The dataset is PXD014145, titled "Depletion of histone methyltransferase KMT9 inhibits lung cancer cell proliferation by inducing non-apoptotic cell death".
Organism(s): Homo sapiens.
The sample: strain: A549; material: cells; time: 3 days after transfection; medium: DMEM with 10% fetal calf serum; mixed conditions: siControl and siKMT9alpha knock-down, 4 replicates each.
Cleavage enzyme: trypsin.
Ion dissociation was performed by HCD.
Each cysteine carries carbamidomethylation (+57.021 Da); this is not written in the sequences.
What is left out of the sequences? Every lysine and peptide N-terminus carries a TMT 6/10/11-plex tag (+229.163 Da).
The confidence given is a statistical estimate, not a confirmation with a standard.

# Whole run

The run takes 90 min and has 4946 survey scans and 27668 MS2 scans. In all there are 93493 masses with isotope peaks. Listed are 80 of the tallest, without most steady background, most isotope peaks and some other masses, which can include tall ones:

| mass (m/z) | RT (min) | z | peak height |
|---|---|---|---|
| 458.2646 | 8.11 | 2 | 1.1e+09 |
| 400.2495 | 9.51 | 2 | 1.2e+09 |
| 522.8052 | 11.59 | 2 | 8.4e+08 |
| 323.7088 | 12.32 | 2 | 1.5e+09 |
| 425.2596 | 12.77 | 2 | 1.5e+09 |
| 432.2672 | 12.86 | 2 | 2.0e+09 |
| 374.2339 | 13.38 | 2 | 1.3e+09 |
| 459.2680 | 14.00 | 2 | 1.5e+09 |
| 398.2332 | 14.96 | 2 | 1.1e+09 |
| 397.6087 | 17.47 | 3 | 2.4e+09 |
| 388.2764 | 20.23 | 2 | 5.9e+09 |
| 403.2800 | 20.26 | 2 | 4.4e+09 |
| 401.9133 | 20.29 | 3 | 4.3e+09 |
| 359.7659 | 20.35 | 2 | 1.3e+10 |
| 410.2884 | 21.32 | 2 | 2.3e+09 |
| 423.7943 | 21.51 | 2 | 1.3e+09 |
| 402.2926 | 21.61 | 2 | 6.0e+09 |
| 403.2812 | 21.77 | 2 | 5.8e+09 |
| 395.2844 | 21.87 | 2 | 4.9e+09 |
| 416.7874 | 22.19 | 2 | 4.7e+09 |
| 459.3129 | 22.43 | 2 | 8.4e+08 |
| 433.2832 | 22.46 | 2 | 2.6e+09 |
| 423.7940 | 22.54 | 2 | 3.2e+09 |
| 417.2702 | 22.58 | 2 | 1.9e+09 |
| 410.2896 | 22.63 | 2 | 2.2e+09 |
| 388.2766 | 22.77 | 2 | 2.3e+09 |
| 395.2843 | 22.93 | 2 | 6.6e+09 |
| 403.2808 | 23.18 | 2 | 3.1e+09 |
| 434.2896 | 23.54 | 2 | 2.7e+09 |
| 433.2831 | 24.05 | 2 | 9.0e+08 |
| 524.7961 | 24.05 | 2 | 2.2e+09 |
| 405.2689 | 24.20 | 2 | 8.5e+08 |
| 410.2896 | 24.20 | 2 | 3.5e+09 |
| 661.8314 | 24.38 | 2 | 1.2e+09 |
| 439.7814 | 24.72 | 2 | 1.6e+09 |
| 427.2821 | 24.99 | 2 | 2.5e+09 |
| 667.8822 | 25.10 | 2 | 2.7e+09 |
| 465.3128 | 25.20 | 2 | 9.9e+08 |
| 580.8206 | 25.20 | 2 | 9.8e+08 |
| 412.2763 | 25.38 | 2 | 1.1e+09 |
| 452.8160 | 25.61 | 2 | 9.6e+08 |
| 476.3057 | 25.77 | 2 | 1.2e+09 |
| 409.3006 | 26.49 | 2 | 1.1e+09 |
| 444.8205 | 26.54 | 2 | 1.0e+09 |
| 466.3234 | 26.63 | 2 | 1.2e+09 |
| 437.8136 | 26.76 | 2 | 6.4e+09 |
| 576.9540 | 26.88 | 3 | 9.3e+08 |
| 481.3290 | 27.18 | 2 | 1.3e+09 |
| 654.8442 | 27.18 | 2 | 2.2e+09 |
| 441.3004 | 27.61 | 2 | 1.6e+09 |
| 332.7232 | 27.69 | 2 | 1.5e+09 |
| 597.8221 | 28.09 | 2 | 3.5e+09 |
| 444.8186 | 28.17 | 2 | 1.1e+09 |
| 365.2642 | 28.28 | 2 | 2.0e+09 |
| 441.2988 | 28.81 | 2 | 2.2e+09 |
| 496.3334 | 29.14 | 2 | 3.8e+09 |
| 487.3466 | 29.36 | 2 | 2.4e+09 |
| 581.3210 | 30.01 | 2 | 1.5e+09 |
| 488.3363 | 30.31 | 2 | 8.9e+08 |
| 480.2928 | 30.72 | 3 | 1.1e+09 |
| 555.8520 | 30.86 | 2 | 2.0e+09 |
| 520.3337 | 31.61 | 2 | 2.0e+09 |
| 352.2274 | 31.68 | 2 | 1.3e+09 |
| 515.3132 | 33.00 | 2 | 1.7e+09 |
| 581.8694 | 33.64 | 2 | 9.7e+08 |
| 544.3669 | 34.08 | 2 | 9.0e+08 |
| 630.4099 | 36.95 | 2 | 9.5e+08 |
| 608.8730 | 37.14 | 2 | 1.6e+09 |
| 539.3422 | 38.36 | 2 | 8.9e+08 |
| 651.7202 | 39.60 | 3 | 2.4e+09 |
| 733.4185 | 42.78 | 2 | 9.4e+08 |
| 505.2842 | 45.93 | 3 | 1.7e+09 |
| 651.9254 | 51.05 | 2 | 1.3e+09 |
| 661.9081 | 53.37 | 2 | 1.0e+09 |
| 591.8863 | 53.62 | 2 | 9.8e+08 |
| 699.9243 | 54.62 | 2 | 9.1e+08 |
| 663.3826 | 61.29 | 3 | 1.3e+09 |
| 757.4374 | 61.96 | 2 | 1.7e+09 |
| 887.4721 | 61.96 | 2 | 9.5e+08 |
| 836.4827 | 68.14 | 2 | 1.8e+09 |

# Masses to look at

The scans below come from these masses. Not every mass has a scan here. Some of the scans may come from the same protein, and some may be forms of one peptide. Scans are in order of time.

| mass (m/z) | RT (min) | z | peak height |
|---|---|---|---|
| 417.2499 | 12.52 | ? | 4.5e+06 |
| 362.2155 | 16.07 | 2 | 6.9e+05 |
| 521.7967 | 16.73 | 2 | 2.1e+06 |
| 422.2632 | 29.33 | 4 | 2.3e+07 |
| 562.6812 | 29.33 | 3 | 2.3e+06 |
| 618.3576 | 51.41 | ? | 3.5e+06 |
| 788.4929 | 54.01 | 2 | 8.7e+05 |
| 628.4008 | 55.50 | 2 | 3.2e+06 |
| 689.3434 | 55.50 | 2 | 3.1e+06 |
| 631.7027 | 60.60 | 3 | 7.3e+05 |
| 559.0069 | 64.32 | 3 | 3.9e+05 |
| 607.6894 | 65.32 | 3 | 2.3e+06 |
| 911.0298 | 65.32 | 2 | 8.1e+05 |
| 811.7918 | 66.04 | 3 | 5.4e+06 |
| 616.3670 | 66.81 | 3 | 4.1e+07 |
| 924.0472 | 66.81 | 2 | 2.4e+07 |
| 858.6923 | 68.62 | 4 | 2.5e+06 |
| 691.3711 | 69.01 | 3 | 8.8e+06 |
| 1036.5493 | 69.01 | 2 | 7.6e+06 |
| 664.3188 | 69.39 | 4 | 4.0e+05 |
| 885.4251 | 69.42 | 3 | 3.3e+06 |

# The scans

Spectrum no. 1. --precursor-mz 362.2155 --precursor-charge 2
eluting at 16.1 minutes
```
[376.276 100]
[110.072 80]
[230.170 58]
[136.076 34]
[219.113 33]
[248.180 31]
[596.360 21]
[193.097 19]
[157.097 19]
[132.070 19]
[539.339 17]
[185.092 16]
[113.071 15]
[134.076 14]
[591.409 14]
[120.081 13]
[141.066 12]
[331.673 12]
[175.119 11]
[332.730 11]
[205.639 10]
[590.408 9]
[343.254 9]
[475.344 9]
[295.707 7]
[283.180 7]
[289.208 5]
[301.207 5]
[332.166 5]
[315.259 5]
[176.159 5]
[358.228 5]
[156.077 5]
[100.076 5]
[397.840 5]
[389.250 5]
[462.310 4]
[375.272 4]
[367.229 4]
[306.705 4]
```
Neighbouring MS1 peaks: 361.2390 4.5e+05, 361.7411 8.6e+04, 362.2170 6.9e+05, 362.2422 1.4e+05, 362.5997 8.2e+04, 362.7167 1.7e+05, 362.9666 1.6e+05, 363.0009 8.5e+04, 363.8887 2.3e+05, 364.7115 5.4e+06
Peak annotations: -
Candidates, best first: unknown

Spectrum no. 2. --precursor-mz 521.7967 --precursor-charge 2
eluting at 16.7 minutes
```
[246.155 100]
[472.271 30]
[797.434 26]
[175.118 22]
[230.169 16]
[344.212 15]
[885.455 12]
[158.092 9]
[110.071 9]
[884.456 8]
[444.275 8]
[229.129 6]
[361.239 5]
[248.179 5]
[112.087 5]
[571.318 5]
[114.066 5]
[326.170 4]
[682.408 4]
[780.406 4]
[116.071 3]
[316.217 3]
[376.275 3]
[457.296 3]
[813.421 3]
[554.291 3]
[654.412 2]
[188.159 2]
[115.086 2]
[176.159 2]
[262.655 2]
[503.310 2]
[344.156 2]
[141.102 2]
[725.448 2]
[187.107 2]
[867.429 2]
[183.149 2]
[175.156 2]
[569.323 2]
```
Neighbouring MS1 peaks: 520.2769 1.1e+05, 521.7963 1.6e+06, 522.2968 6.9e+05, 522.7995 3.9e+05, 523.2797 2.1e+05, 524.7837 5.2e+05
Peak annotations: y_1 +R 175.118, y_2 +A 246.155, y_5 +PLD 571.318, b_1 +N 344.212, b_2 +Q 472.271, b_3 +P 569.323, b_4 +L 682.408, b_5 +D 797.434, y_1-NH3 158.092, y_2-NH3 229.129, y_3-NH3 344.156, y_5-NH3 554.291, b_5-NH3 780.406, a_1 316.217, a_2 444.275, a_4 654.412, internal PLD 326.170, R-NH3 immonium 112.087, intact tag 230.169
Candidates, best first: {"NQPLDAR": "almost certain, 99%"}
From: Bromodomain adjacent to zinc finger domain protein 2B (BAZ2B, Q9UIF8)

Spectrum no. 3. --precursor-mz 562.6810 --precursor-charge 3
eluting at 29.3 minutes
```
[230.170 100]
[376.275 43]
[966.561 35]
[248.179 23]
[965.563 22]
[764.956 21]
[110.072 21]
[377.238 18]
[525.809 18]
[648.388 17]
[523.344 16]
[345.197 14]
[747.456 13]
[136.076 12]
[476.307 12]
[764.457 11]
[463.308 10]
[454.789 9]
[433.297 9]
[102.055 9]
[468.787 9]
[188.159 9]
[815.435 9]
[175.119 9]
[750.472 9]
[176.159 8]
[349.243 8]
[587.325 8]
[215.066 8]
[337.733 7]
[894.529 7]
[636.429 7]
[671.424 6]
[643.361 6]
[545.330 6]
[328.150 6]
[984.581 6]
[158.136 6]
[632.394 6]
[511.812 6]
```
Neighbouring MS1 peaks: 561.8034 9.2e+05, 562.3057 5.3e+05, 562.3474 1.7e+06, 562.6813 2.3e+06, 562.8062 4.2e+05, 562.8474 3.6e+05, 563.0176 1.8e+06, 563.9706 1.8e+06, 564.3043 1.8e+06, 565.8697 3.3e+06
Peak annotations: y_1 +K 376.275, y_2 +F 523.344, y_3 +I 636.429, y_4 +N 750.472, y_6 +PH 984.581, y_7²⁺ +K 671.424, b_1 +D 345.197, b_4²⁺ +KPH 468.787, b_5²⁺ +N 525.809, H immonium 110.072, intact tag 230.170
Candidates, best first: {"DKPHNIFK": "almost certain, 99%"}
From: DnaJ homolog subfamily B member 1 (DNAJB1, P25685)

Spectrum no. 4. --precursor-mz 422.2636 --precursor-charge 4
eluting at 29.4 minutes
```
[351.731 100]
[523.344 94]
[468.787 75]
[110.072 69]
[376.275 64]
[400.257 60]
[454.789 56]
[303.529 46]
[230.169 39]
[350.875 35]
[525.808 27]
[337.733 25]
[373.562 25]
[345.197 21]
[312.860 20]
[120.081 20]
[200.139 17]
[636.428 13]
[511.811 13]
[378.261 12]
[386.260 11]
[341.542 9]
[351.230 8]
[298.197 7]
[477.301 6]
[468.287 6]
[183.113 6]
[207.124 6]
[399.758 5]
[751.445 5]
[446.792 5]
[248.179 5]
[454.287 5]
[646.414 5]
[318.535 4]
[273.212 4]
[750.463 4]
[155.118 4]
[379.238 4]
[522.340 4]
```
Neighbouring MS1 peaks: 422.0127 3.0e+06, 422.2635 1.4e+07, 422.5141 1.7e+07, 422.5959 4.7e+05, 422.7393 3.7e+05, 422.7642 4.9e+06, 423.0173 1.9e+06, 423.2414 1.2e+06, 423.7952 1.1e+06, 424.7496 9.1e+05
Same neutral mass as scan 3, at another charge and at about the same time. Recurring here: scan 3's b_1, b_4²⁺, b_5²⁺, y_1, y_2 and y_3.
Peak annotations: y_1 +K 376.275, y_2 +F 523.344, y_3 +I 636.428, b_1 +D 345.197, b_2²⁺ +K 351.731, b_3²⁺ +P 400.257, b_4²⁺ +H 468.787, b_4³⁺ 312.860, b_5²⁺ +N 525.808, b_5³⁺ 350.875, H immonium 110.072, F immonium 120.081, intact tag 230.169
Candidates, best first: {"DKPHNIFK": "almost certain, 99%"}
From: DnaJ homolog subfamily B member 1 (DNAJB1, P25685)

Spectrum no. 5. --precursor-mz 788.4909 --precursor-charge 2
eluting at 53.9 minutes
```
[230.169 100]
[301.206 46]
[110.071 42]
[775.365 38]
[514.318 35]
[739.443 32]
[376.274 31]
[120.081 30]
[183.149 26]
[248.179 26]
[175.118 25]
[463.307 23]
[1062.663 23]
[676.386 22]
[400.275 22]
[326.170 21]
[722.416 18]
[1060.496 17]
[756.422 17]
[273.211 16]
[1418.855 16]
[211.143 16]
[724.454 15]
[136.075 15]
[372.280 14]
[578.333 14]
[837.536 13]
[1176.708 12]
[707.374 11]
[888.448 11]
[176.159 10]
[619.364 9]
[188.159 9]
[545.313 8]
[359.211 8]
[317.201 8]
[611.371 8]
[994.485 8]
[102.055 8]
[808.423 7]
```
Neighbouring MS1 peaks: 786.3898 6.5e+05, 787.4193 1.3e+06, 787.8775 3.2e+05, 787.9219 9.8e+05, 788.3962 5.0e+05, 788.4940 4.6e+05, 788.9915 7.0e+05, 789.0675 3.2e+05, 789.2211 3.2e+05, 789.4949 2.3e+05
Peak annotations: y_1 +R 175.118, y_7 739.443, y_10 +PII 1062.663, y_11 +N 1176.708, b_1 +A 301.206, b_2 +V 400.275, b_3 +N 514.318, b_4 +P 611.371, b_5 +I 724.454, b_6 +I 837.536, y_7-NH3 722.416, a_1 273.211, a_2 372.280, intact tag 230.169
Candidates, best first: {"AVNPIIPPTGLVR": "almost certain, 99%"}
From: DNA-directed RNA polymerase III subunit RPC6 (POLR3F, Q9H1D9)

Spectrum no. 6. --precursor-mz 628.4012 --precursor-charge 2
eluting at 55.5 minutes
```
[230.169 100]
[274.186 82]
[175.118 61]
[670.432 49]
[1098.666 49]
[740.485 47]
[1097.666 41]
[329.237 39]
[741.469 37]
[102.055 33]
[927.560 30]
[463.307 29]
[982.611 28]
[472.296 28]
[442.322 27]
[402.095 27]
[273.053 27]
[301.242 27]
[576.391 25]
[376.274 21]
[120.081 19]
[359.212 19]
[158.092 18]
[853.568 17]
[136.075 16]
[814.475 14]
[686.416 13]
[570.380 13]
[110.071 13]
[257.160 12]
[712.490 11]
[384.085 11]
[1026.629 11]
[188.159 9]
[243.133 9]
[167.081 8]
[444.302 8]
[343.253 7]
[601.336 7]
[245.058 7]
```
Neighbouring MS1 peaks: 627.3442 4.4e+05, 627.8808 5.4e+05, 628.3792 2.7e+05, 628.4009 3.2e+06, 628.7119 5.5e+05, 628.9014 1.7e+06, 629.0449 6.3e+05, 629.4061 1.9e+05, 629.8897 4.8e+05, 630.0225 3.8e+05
Peak annotations: y_1 +R 175.118, y_2 +V 274.186, y_6 686.416, y_7 +Q 814.475, y_8 +L 927.560, b_1 +V 329.237, b_2 +L 442.322, b_3 +Q 570.380, b_5 +GL 740.485, b_6 +I 853.568, b_7 +E 982.611, y_1-NH3 158.092, y_2-NH3 257.160, a_1 301.242, a_5 712.490, internal IE 243.133, E immonium 102.055, intact tag 230.169
Candidates, best first: {"VLQGLIEVR": "almost certain, 99%"}
From: Integrator complex subunit 1 (INTS1, Q8N201)

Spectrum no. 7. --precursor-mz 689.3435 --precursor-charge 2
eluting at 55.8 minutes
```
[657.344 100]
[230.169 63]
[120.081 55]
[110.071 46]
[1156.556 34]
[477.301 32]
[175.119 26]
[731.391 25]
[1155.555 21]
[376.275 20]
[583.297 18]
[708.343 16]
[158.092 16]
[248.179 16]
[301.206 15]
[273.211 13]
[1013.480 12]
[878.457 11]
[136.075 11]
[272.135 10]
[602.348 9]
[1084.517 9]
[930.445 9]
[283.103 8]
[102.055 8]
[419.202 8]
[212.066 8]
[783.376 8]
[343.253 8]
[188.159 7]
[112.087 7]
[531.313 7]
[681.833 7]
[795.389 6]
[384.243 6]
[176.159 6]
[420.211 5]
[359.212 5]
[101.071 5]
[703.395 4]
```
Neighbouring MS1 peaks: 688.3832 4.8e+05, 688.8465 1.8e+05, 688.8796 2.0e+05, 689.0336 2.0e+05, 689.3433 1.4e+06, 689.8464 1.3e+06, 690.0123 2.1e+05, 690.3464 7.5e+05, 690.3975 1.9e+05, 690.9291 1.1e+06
Peak annotations: y_1 +R 175.119, y_5 583.297, y_7 +AE 783.376, y_8 +F 930.445, b_1 +A 301.206, b_5 795.389, y_1-NH3 158.092, y_3-NH3 272.135, y_4-NH3 419.202, y_9-CH4SO 1013.480, b_2-CH4SO 384.243, b_3-CH4SO 531.313, b_4-CH4SO 602.348, b_5-CH4SO 731.391, b_6-CH4SO 878.457, a_1 273.211, parent-CH4SO²⁺ 657.344, E immonium 102.055, R-NH3 immonium 112.087, F immonium 120.081, intact tag 230.169
Candidates, best first: {"AM[+15.9949]FAEFFGGR": "almost certain, 99%"}
From: DnaJ homolog subfamily B member 1 (DNAJB1, P25685)

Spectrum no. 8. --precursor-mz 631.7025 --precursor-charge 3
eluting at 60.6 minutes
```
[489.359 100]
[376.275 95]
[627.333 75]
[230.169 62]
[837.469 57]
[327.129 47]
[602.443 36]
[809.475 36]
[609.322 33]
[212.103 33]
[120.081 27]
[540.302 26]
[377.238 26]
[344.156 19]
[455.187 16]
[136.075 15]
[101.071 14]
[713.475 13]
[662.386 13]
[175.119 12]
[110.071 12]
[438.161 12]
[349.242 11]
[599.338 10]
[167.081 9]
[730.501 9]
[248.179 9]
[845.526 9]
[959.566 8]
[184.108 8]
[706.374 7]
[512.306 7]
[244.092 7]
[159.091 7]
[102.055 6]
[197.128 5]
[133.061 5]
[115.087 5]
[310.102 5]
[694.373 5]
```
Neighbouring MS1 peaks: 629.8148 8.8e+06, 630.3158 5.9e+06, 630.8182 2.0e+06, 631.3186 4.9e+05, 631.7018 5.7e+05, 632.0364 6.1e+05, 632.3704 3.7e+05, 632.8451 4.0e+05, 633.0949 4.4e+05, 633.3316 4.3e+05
Peak annotations: y_1 +K 376.275, y_2 +L 489.359, y_3 +L 602.443, y_4 +Q 730.501, y_5 +D 845.526, y_6 +N 959.566, b_1 +F 377.238, b_2 +Y 540.302, b_3 +S 627.333, b_5 +PL 837.469, y_4-NH3 713.475, b_3-H2O 609.322, b_4-H2O 706.374, a_1 349.242, a_2 512.306, a_3 599.338, a_5 809.475, internal PN-CO 184.108, internal PN 212.103, internal DQ 244.092, internal PND 327.129, internal PNDQ 455.187, Q immonium 101.071, F immonium 120.081, Y immonium 136.075, intact tag 230.169
Candidates, best first: {"FYSPLPNDQLLK": "almost certain, 99%"}
From: Bromodomain adjacent to zinc finger domain protein 2B (BAZ2B, Q9UIF8)

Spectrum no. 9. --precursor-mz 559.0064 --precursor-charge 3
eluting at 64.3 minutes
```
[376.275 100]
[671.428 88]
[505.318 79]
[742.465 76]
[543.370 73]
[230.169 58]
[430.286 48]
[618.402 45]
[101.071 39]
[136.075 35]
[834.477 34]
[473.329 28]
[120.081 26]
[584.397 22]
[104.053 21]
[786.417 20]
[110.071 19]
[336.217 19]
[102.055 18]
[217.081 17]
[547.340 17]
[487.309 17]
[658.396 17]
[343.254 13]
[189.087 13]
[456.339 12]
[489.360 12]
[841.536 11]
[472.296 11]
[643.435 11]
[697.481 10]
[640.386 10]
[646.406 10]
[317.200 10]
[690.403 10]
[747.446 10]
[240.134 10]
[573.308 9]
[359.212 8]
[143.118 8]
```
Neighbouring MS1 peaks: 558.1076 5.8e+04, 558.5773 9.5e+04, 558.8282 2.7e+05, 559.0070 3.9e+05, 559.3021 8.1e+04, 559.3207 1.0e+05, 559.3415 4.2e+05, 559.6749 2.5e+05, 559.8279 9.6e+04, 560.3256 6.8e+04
Peak annotations: y_1 +K 376.275, y_2 +E 505.318, y_3 +L 618.402, y_4 +E 747.446, y_5 +S 834.477, b_1 +S 317.200, b_2 +L 430.286, b_3 +L 543.370, b_4 +Q 671.428, b_5 +A 742.465, b_6 +V 841.536, y_2-H2O 487.309, a_4 643.435, internal SE-CO 189.087, internal SE 217.081, Q immonium 101.071, E immonium 102.055, intact tag 230.169
Candidates, best first: {"SLLQAVSELEK": "almost certain, 99%"}
From: E3 ubiquitin-protein ligase RNF187 (RNF187, Q5TA31)

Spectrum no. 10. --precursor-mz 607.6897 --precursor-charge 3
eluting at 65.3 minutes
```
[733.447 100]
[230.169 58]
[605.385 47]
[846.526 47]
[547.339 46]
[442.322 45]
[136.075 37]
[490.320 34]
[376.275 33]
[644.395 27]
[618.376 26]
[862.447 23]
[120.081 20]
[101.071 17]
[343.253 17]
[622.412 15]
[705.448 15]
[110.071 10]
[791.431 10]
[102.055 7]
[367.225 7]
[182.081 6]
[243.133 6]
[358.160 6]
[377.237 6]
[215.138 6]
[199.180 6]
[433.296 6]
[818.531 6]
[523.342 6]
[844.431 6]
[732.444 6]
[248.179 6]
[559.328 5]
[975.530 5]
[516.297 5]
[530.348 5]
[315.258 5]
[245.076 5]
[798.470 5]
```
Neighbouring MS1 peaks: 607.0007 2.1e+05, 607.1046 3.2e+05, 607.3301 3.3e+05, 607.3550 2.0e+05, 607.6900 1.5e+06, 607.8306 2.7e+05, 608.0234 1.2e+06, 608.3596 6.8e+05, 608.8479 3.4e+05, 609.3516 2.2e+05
Peak annotations: y_1 +K 376.275, y_2 +N 490.320, y_3 +G 547.339, y_4 +A 618.376, y_6 +ED 862.447, y_7 +I 975.530, b_1 +L 343.253, b_2 +V 442.322, b_3 +Y 605.385, b_4 +Q 733.447, b_5 +I 846.526, y_6-H2O 844.431, a_1 315.258, a_4 705.448, a_5 818.531, internal IE-CO 215.138, internal IE 243.133, internal ED 245.076, internal IED 358.160, Q immonium 101.071, E immonium 102.055, Y immonium 136.075, intact tag 230.169
Candidates, best first: {"LVYQIIEDAGNK": "almost certain, 99%"}
From: DNA-directed RNA polymerase III subunit RPC6 (POLR3F, Q9H1D9)

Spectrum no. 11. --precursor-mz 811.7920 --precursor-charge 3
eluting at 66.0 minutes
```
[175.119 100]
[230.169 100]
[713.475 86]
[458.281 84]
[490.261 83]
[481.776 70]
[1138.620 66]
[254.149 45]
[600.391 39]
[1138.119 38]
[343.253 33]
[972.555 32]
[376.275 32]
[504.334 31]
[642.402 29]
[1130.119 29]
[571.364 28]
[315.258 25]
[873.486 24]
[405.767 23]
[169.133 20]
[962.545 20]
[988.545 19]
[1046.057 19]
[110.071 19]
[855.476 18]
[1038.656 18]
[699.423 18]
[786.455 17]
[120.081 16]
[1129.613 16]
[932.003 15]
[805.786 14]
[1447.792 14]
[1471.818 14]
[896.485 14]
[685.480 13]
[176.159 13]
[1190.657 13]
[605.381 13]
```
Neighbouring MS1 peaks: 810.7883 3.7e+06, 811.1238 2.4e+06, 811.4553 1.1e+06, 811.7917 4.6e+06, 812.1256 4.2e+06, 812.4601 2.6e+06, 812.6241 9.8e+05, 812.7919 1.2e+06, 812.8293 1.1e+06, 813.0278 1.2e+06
Peak annotations: y_1 +R 175.119, y_4 +LSD 490.261, y_6 +KD 962.545, y_6²⁺ 481.776, y_8 +LD 1190.657, y_11 +SGI 1447.792, y_15²⁺ 896.485, y_16²⁺ +A 932.003, y_17²⁺ +L 988.545, y_18²⁺ +D 1046.057, b_1 +I 343.253, b_2 +D 458.281, b_3 +L 571.364, b_4 +A 642.402, b_5 +G 699.423, b_6 +S 786.455, b_7 +S 873.486, b_13 1471.818, b_15²⁺ +KD 972.555, b_18²⁺ +LSD 1130.119, b_7-H2O 855.476, a_1 315.258, parent-H2O³⁺ 805.786, intact tag 230.169
Candidates, best first: {"IDLAGSSLSGILDKDLSDR": "almost certain, 99%"}
From: SH3 domain-containing kinase-binding protein 1 (SH3KBP1, Q96B97)

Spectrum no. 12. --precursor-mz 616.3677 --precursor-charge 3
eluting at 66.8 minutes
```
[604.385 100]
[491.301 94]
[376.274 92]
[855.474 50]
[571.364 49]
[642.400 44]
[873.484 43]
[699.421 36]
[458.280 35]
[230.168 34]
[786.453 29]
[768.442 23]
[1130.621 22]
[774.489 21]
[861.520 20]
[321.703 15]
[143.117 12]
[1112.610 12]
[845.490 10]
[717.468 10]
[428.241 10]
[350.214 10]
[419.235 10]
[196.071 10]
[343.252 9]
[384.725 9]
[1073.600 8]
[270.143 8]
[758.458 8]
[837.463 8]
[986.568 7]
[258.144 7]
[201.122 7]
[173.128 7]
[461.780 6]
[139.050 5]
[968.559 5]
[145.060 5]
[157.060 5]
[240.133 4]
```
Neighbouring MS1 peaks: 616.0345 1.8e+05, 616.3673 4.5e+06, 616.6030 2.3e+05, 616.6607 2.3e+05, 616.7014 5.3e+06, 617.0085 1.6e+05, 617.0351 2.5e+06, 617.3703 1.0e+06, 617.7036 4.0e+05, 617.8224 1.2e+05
Relative to scan 11, the neutral mass is about 586.27 Da lighter. Recurring here: scan 11's b_1, b_2, b_3, b_4, b_5, b_6 and b_7. Shifted by that mass: scan 11's y_6 to 376.274 (y_1 here), y_8 to 604.385 (y_3 here), y_11 to 861.520 (y_6 here).
Peak annotations: y_1 +K 376.274, y_2 +D 491.301, y_3 +L 604.385, y_4 +I 717.468, y_5 +G 774.489, y_6 +S 861.520, b_1 +I 343.252, b_2 +D 458.280, b_3 +L 571.364, b_4 +A 642.400, b_5 +G 699.421, b_6 +S 786.453, b_7 +S 873.484, b_8 +L 986.568, b_9 +S 1073.600, b_10 +G 1130.621, b_6-H2O 768.442, b_7-H2O 855.474, b_8-H2O 968.559, b_10-H2O 1112.610, a_6 758.458, a_7 845.490, internal GS 145.060, internal SL-CO 173.128, internal SL 201.122, internal LSG-H2O 240.133, internal LSG 258.144, intact tag 230.168
Candidates, best first: {"IDLAGSSLSGILDK": "almost certain, 99%"}
From: SH3 domain-containing kinase-binding protein 1 (SH3KBP1, Q96B97)

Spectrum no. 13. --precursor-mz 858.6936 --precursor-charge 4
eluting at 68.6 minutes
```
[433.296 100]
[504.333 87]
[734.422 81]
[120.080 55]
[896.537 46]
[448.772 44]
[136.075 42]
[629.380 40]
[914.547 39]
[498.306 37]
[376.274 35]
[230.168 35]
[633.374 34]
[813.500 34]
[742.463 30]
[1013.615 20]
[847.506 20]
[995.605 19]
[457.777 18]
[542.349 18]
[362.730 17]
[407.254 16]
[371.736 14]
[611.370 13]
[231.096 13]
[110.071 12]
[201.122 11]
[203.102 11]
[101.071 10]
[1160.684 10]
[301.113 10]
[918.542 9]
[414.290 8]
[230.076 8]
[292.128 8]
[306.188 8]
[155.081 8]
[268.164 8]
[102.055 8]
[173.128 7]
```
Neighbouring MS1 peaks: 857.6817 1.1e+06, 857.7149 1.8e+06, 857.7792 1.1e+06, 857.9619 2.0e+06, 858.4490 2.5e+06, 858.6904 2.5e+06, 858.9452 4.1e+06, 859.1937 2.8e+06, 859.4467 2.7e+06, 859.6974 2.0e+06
Peak annotations: y_1 +K 376.274, y_2 +G 433.296, y_3 +A 504.333, y_4 +E 633.374, y_5 +T 734.422, y_6 +I 847.506, y_7 +A 918.542, b_2 +AL 414.290, b_3 +Q 542.349, b_4 +S 629.380, b_5 +L 742.463, b_6 +A 813.500, b_7 +T 914.547, b_8 +V 1013.615, b_9 +F 1160.684, b_4-H2O 611.370, b_7-H2O 896.537, b_8-H2O 995.605, internal SL-CO 173.128, internal SL 201.122, internal ET-CO 203.102, internal ND 230.076, internal ET 231.096, internal YQ 292.128, internal NDA 301.113, Q immonium 101.071, E immonium 102.055, F immonium 120.080, Y immonium 136.075, intact tag 230.168
Candidates, best first: {"ALQSLATVFSSSGYQGETDLNDAITEAGK": "almost certain, 99%"}
From: Sorting nexin-9 (SNX9, Q9Y5X1)

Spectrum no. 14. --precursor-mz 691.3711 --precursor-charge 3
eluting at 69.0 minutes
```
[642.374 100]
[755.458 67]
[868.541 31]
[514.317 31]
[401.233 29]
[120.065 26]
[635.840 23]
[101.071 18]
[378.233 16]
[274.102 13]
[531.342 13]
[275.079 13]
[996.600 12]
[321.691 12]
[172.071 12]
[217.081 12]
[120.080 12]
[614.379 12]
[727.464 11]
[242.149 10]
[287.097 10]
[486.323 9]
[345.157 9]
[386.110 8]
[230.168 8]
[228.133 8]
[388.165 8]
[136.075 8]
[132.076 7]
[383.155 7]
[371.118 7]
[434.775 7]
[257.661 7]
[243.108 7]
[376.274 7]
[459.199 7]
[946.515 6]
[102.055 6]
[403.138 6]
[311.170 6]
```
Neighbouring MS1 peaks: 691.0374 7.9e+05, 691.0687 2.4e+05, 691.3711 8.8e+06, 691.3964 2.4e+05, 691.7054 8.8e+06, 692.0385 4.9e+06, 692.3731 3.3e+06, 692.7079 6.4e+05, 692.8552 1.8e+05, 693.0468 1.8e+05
Peak annotations: y_1 +T 120.065, b_2 +GN 401.233, b_3 +L 514.317, b_4 +Q 642.374, b_5 +L 755.458, b_6 +L 868.541, b_7 +Q 996.600, y_1-H2O 102.055, y_2-H2O 217.081, y_3-H2O 274.102, a_3 486.323, a_4 614.379, a_5 727.464, internal NG 172.071, internal NL 228.133, internal LQ 242.149, internal QN 243.108, internal NC 275.079, internal NGD 287.097, internal CLA 345.157, internal NCL 388.165, internal QNC 403.138, internal NCLA 459.199, Q immonium 101.071, intact tag 230.168
Candidates, best first: {"GNLQLLQNCLAVLNGDT": "highly likely, 90%"}
From: Sorting nexin-6 (SNX6, Q9UNH7)

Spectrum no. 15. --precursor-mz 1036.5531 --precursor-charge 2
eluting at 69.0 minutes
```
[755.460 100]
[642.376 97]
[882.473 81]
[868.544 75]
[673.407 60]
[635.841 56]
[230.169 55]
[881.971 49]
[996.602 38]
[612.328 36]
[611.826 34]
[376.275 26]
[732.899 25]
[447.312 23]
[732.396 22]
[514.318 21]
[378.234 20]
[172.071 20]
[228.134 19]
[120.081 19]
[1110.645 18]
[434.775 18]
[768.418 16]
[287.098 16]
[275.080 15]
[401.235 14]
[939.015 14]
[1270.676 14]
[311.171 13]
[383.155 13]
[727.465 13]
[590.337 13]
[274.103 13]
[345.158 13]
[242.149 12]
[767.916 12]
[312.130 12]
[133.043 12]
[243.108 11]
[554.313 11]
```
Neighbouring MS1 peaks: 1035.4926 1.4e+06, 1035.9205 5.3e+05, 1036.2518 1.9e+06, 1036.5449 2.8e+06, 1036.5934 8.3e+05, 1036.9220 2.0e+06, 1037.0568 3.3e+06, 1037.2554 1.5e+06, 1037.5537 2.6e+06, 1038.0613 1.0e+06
The same neutral mass as scan 14, at another charge and at about the same time. Recurring here: that scan's b_2, b_3, b_4, b_5, b_6 and b_7.
Peak annotations: b_2 +GN 401.235, b_3 +L 514.318, b_4 +Q 642.376, b_5 +L 755.460, b_6 +L 868.544, b_7 +Q 996.602, b_8 +N 1110.645, b_9 +C 1270.676, y_3-H2O 274.103, a_5 727.465, internal NGD 287.098, internal CLA 345.158, C(cam) immonium 133.043, intact tag 230.169
Candidates, best first: {"GNLQLLQNCLAVLNGDT": "almost certain, 99%"}
From: Sorting nexin-6 (SNX6, Q9UNH7)

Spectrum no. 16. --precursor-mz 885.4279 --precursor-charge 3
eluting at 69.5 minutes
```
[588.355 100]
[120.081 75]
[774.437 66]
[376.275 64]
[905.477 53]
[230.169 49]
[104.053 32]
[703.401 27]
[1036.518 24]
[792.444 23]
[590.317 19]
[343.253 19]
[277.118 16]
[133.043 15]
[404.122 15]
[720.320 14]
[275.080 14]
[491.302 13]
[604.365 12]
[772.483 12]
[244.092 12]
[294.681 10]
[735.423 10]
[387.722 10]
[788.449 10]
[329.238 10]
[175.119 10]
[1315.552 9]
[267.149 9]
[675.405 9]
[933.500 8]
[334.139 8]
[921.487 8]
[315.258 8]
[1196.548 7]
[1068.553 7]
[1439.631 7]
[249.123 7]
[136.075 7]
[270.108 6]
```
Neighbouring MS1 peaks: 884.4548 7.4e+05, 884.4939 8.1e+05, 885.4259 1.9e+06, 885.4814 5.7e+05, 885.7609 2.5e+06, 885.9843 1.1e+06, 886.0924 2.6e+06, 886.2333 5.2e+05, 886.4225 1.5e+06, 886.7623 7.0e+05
Peak annotations: y_1 +K 376.275, y_2 +D 491.302, y_3 +P 588.355, y_3²⁺ 294.681, y_4 +F 735.423, y_5 +G 792.444, y_6 +E 921.487, y_7 +F 1068.553, b_1 +L 343.253, b_3 +SC 590.317, b_4 +I 703.401, b_5 +A 774.437, b_6 +M 905.477, b_7 +M 1036.518, b_8 +C 1196.548, b_10 +NE 1439.631, y_5-H2O²⁺ 387.722, a_1 315.258, a_4 675.405, internal NE 244.092, internal EF-CO 249.123, internal CN 275.080, internal EF 277.118, internal FEG 334.139, internal CNE 404.122, M immonium 104.053, F immonium 120.081, C(cam) immonium 133.043, intact tag 230.169
Candidates, best first: {"LSCIAMMCNEFFEGFPDK": "highly likely, 90%"}
From: Protein S100-A4 (S100A4, P26447)

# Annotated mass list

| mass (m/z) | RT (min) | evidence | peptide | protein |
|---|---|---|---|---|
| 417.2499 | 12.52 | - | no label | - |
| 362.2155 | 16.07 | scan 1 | no label | - |
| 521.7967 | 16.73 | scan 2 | NQPLDAR | BAZ2B |
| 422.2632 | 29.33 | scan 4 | DKPHNIFK | DNAJB1 |
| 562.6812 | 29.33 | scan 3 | DKPHNIFK | DNAJB1 |
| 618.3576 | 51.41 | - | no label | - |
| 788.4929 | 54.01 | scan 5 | AVNPIIPPTGLVR | POLR3F |
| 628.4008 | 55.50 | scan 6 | VLQGLIEVR | INTS1 |
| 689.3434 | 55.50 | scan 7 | AM[+15.9949]FAEFFGGR | DNAJB1 |
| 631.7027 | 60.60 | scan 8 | FYSPLPNDQLLK | BAZ2B |
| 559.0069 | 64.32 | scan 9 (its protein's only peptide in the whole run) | SLLQAVSELEK | RNF187 (rests on one peptide) |
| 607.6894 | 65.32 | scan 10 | LVYQIIEDAGNK | POLR3F |
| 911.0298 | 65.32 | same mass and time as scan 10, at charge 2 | LVYQIIEDAGNK | POLR3F |
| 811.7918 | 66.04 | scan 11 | IDLAGSSLSGILDKDLSDR | SH3KBP1 |
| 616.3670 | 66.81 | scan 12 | IDLAGSSLSGILDK | SH3KBP1 |
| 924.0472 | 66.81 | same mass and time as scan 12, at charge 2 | IDLAGSSLSGILDK | SH3KBP1 |
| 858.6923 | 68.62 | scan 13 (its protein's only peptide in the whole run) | ALQSLATVFSSSGYQGETDLNDAITEAGK | SNX9 (rests on one peptide) |
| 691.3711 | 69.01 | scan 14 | GNLQLLQNCLAVLNGDT | SNX6 |
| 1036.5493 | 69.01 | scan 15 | GNLQLLQNCLAVLNGDT | SNX6 |
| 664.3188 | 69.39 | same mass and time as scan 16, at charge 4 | LSCIAMMCNEFFEGFPDK | S100A4 |
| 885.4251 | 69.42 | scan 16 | LSCIAMMCNEFFEGFPDK | S100A4 |

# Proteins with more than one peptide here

- Scans 2 and 8: 2 peptides of Bromodomain adjacent to zinc finger domain protein 2B (BAZ2B, Q9UIF8). These scans cover residues 219-225 and 1539-1550 of its 2168 residues.
- Scans 3, 4 and 7: 2 peptides of DnaJ homolog subfamily B member 1 (DNAJB1, P25685). These scans cover residues 100-109 and 241-248 of its 340 residues.
- Scans 5 and 10: 2 peptides of DNA-directed RNA polymerase III subunit RPC6 (POLR3F, Q9H1D9). These scans cover residues 94-105 and 272-284 of its 316 residues.
- Scans 11 and 12: 2 peptides of SH3 domain-containing kinase-binding protein 1 (SH3KBP1, Q96B97). These scans cover residues 439-457 of its 665 residues.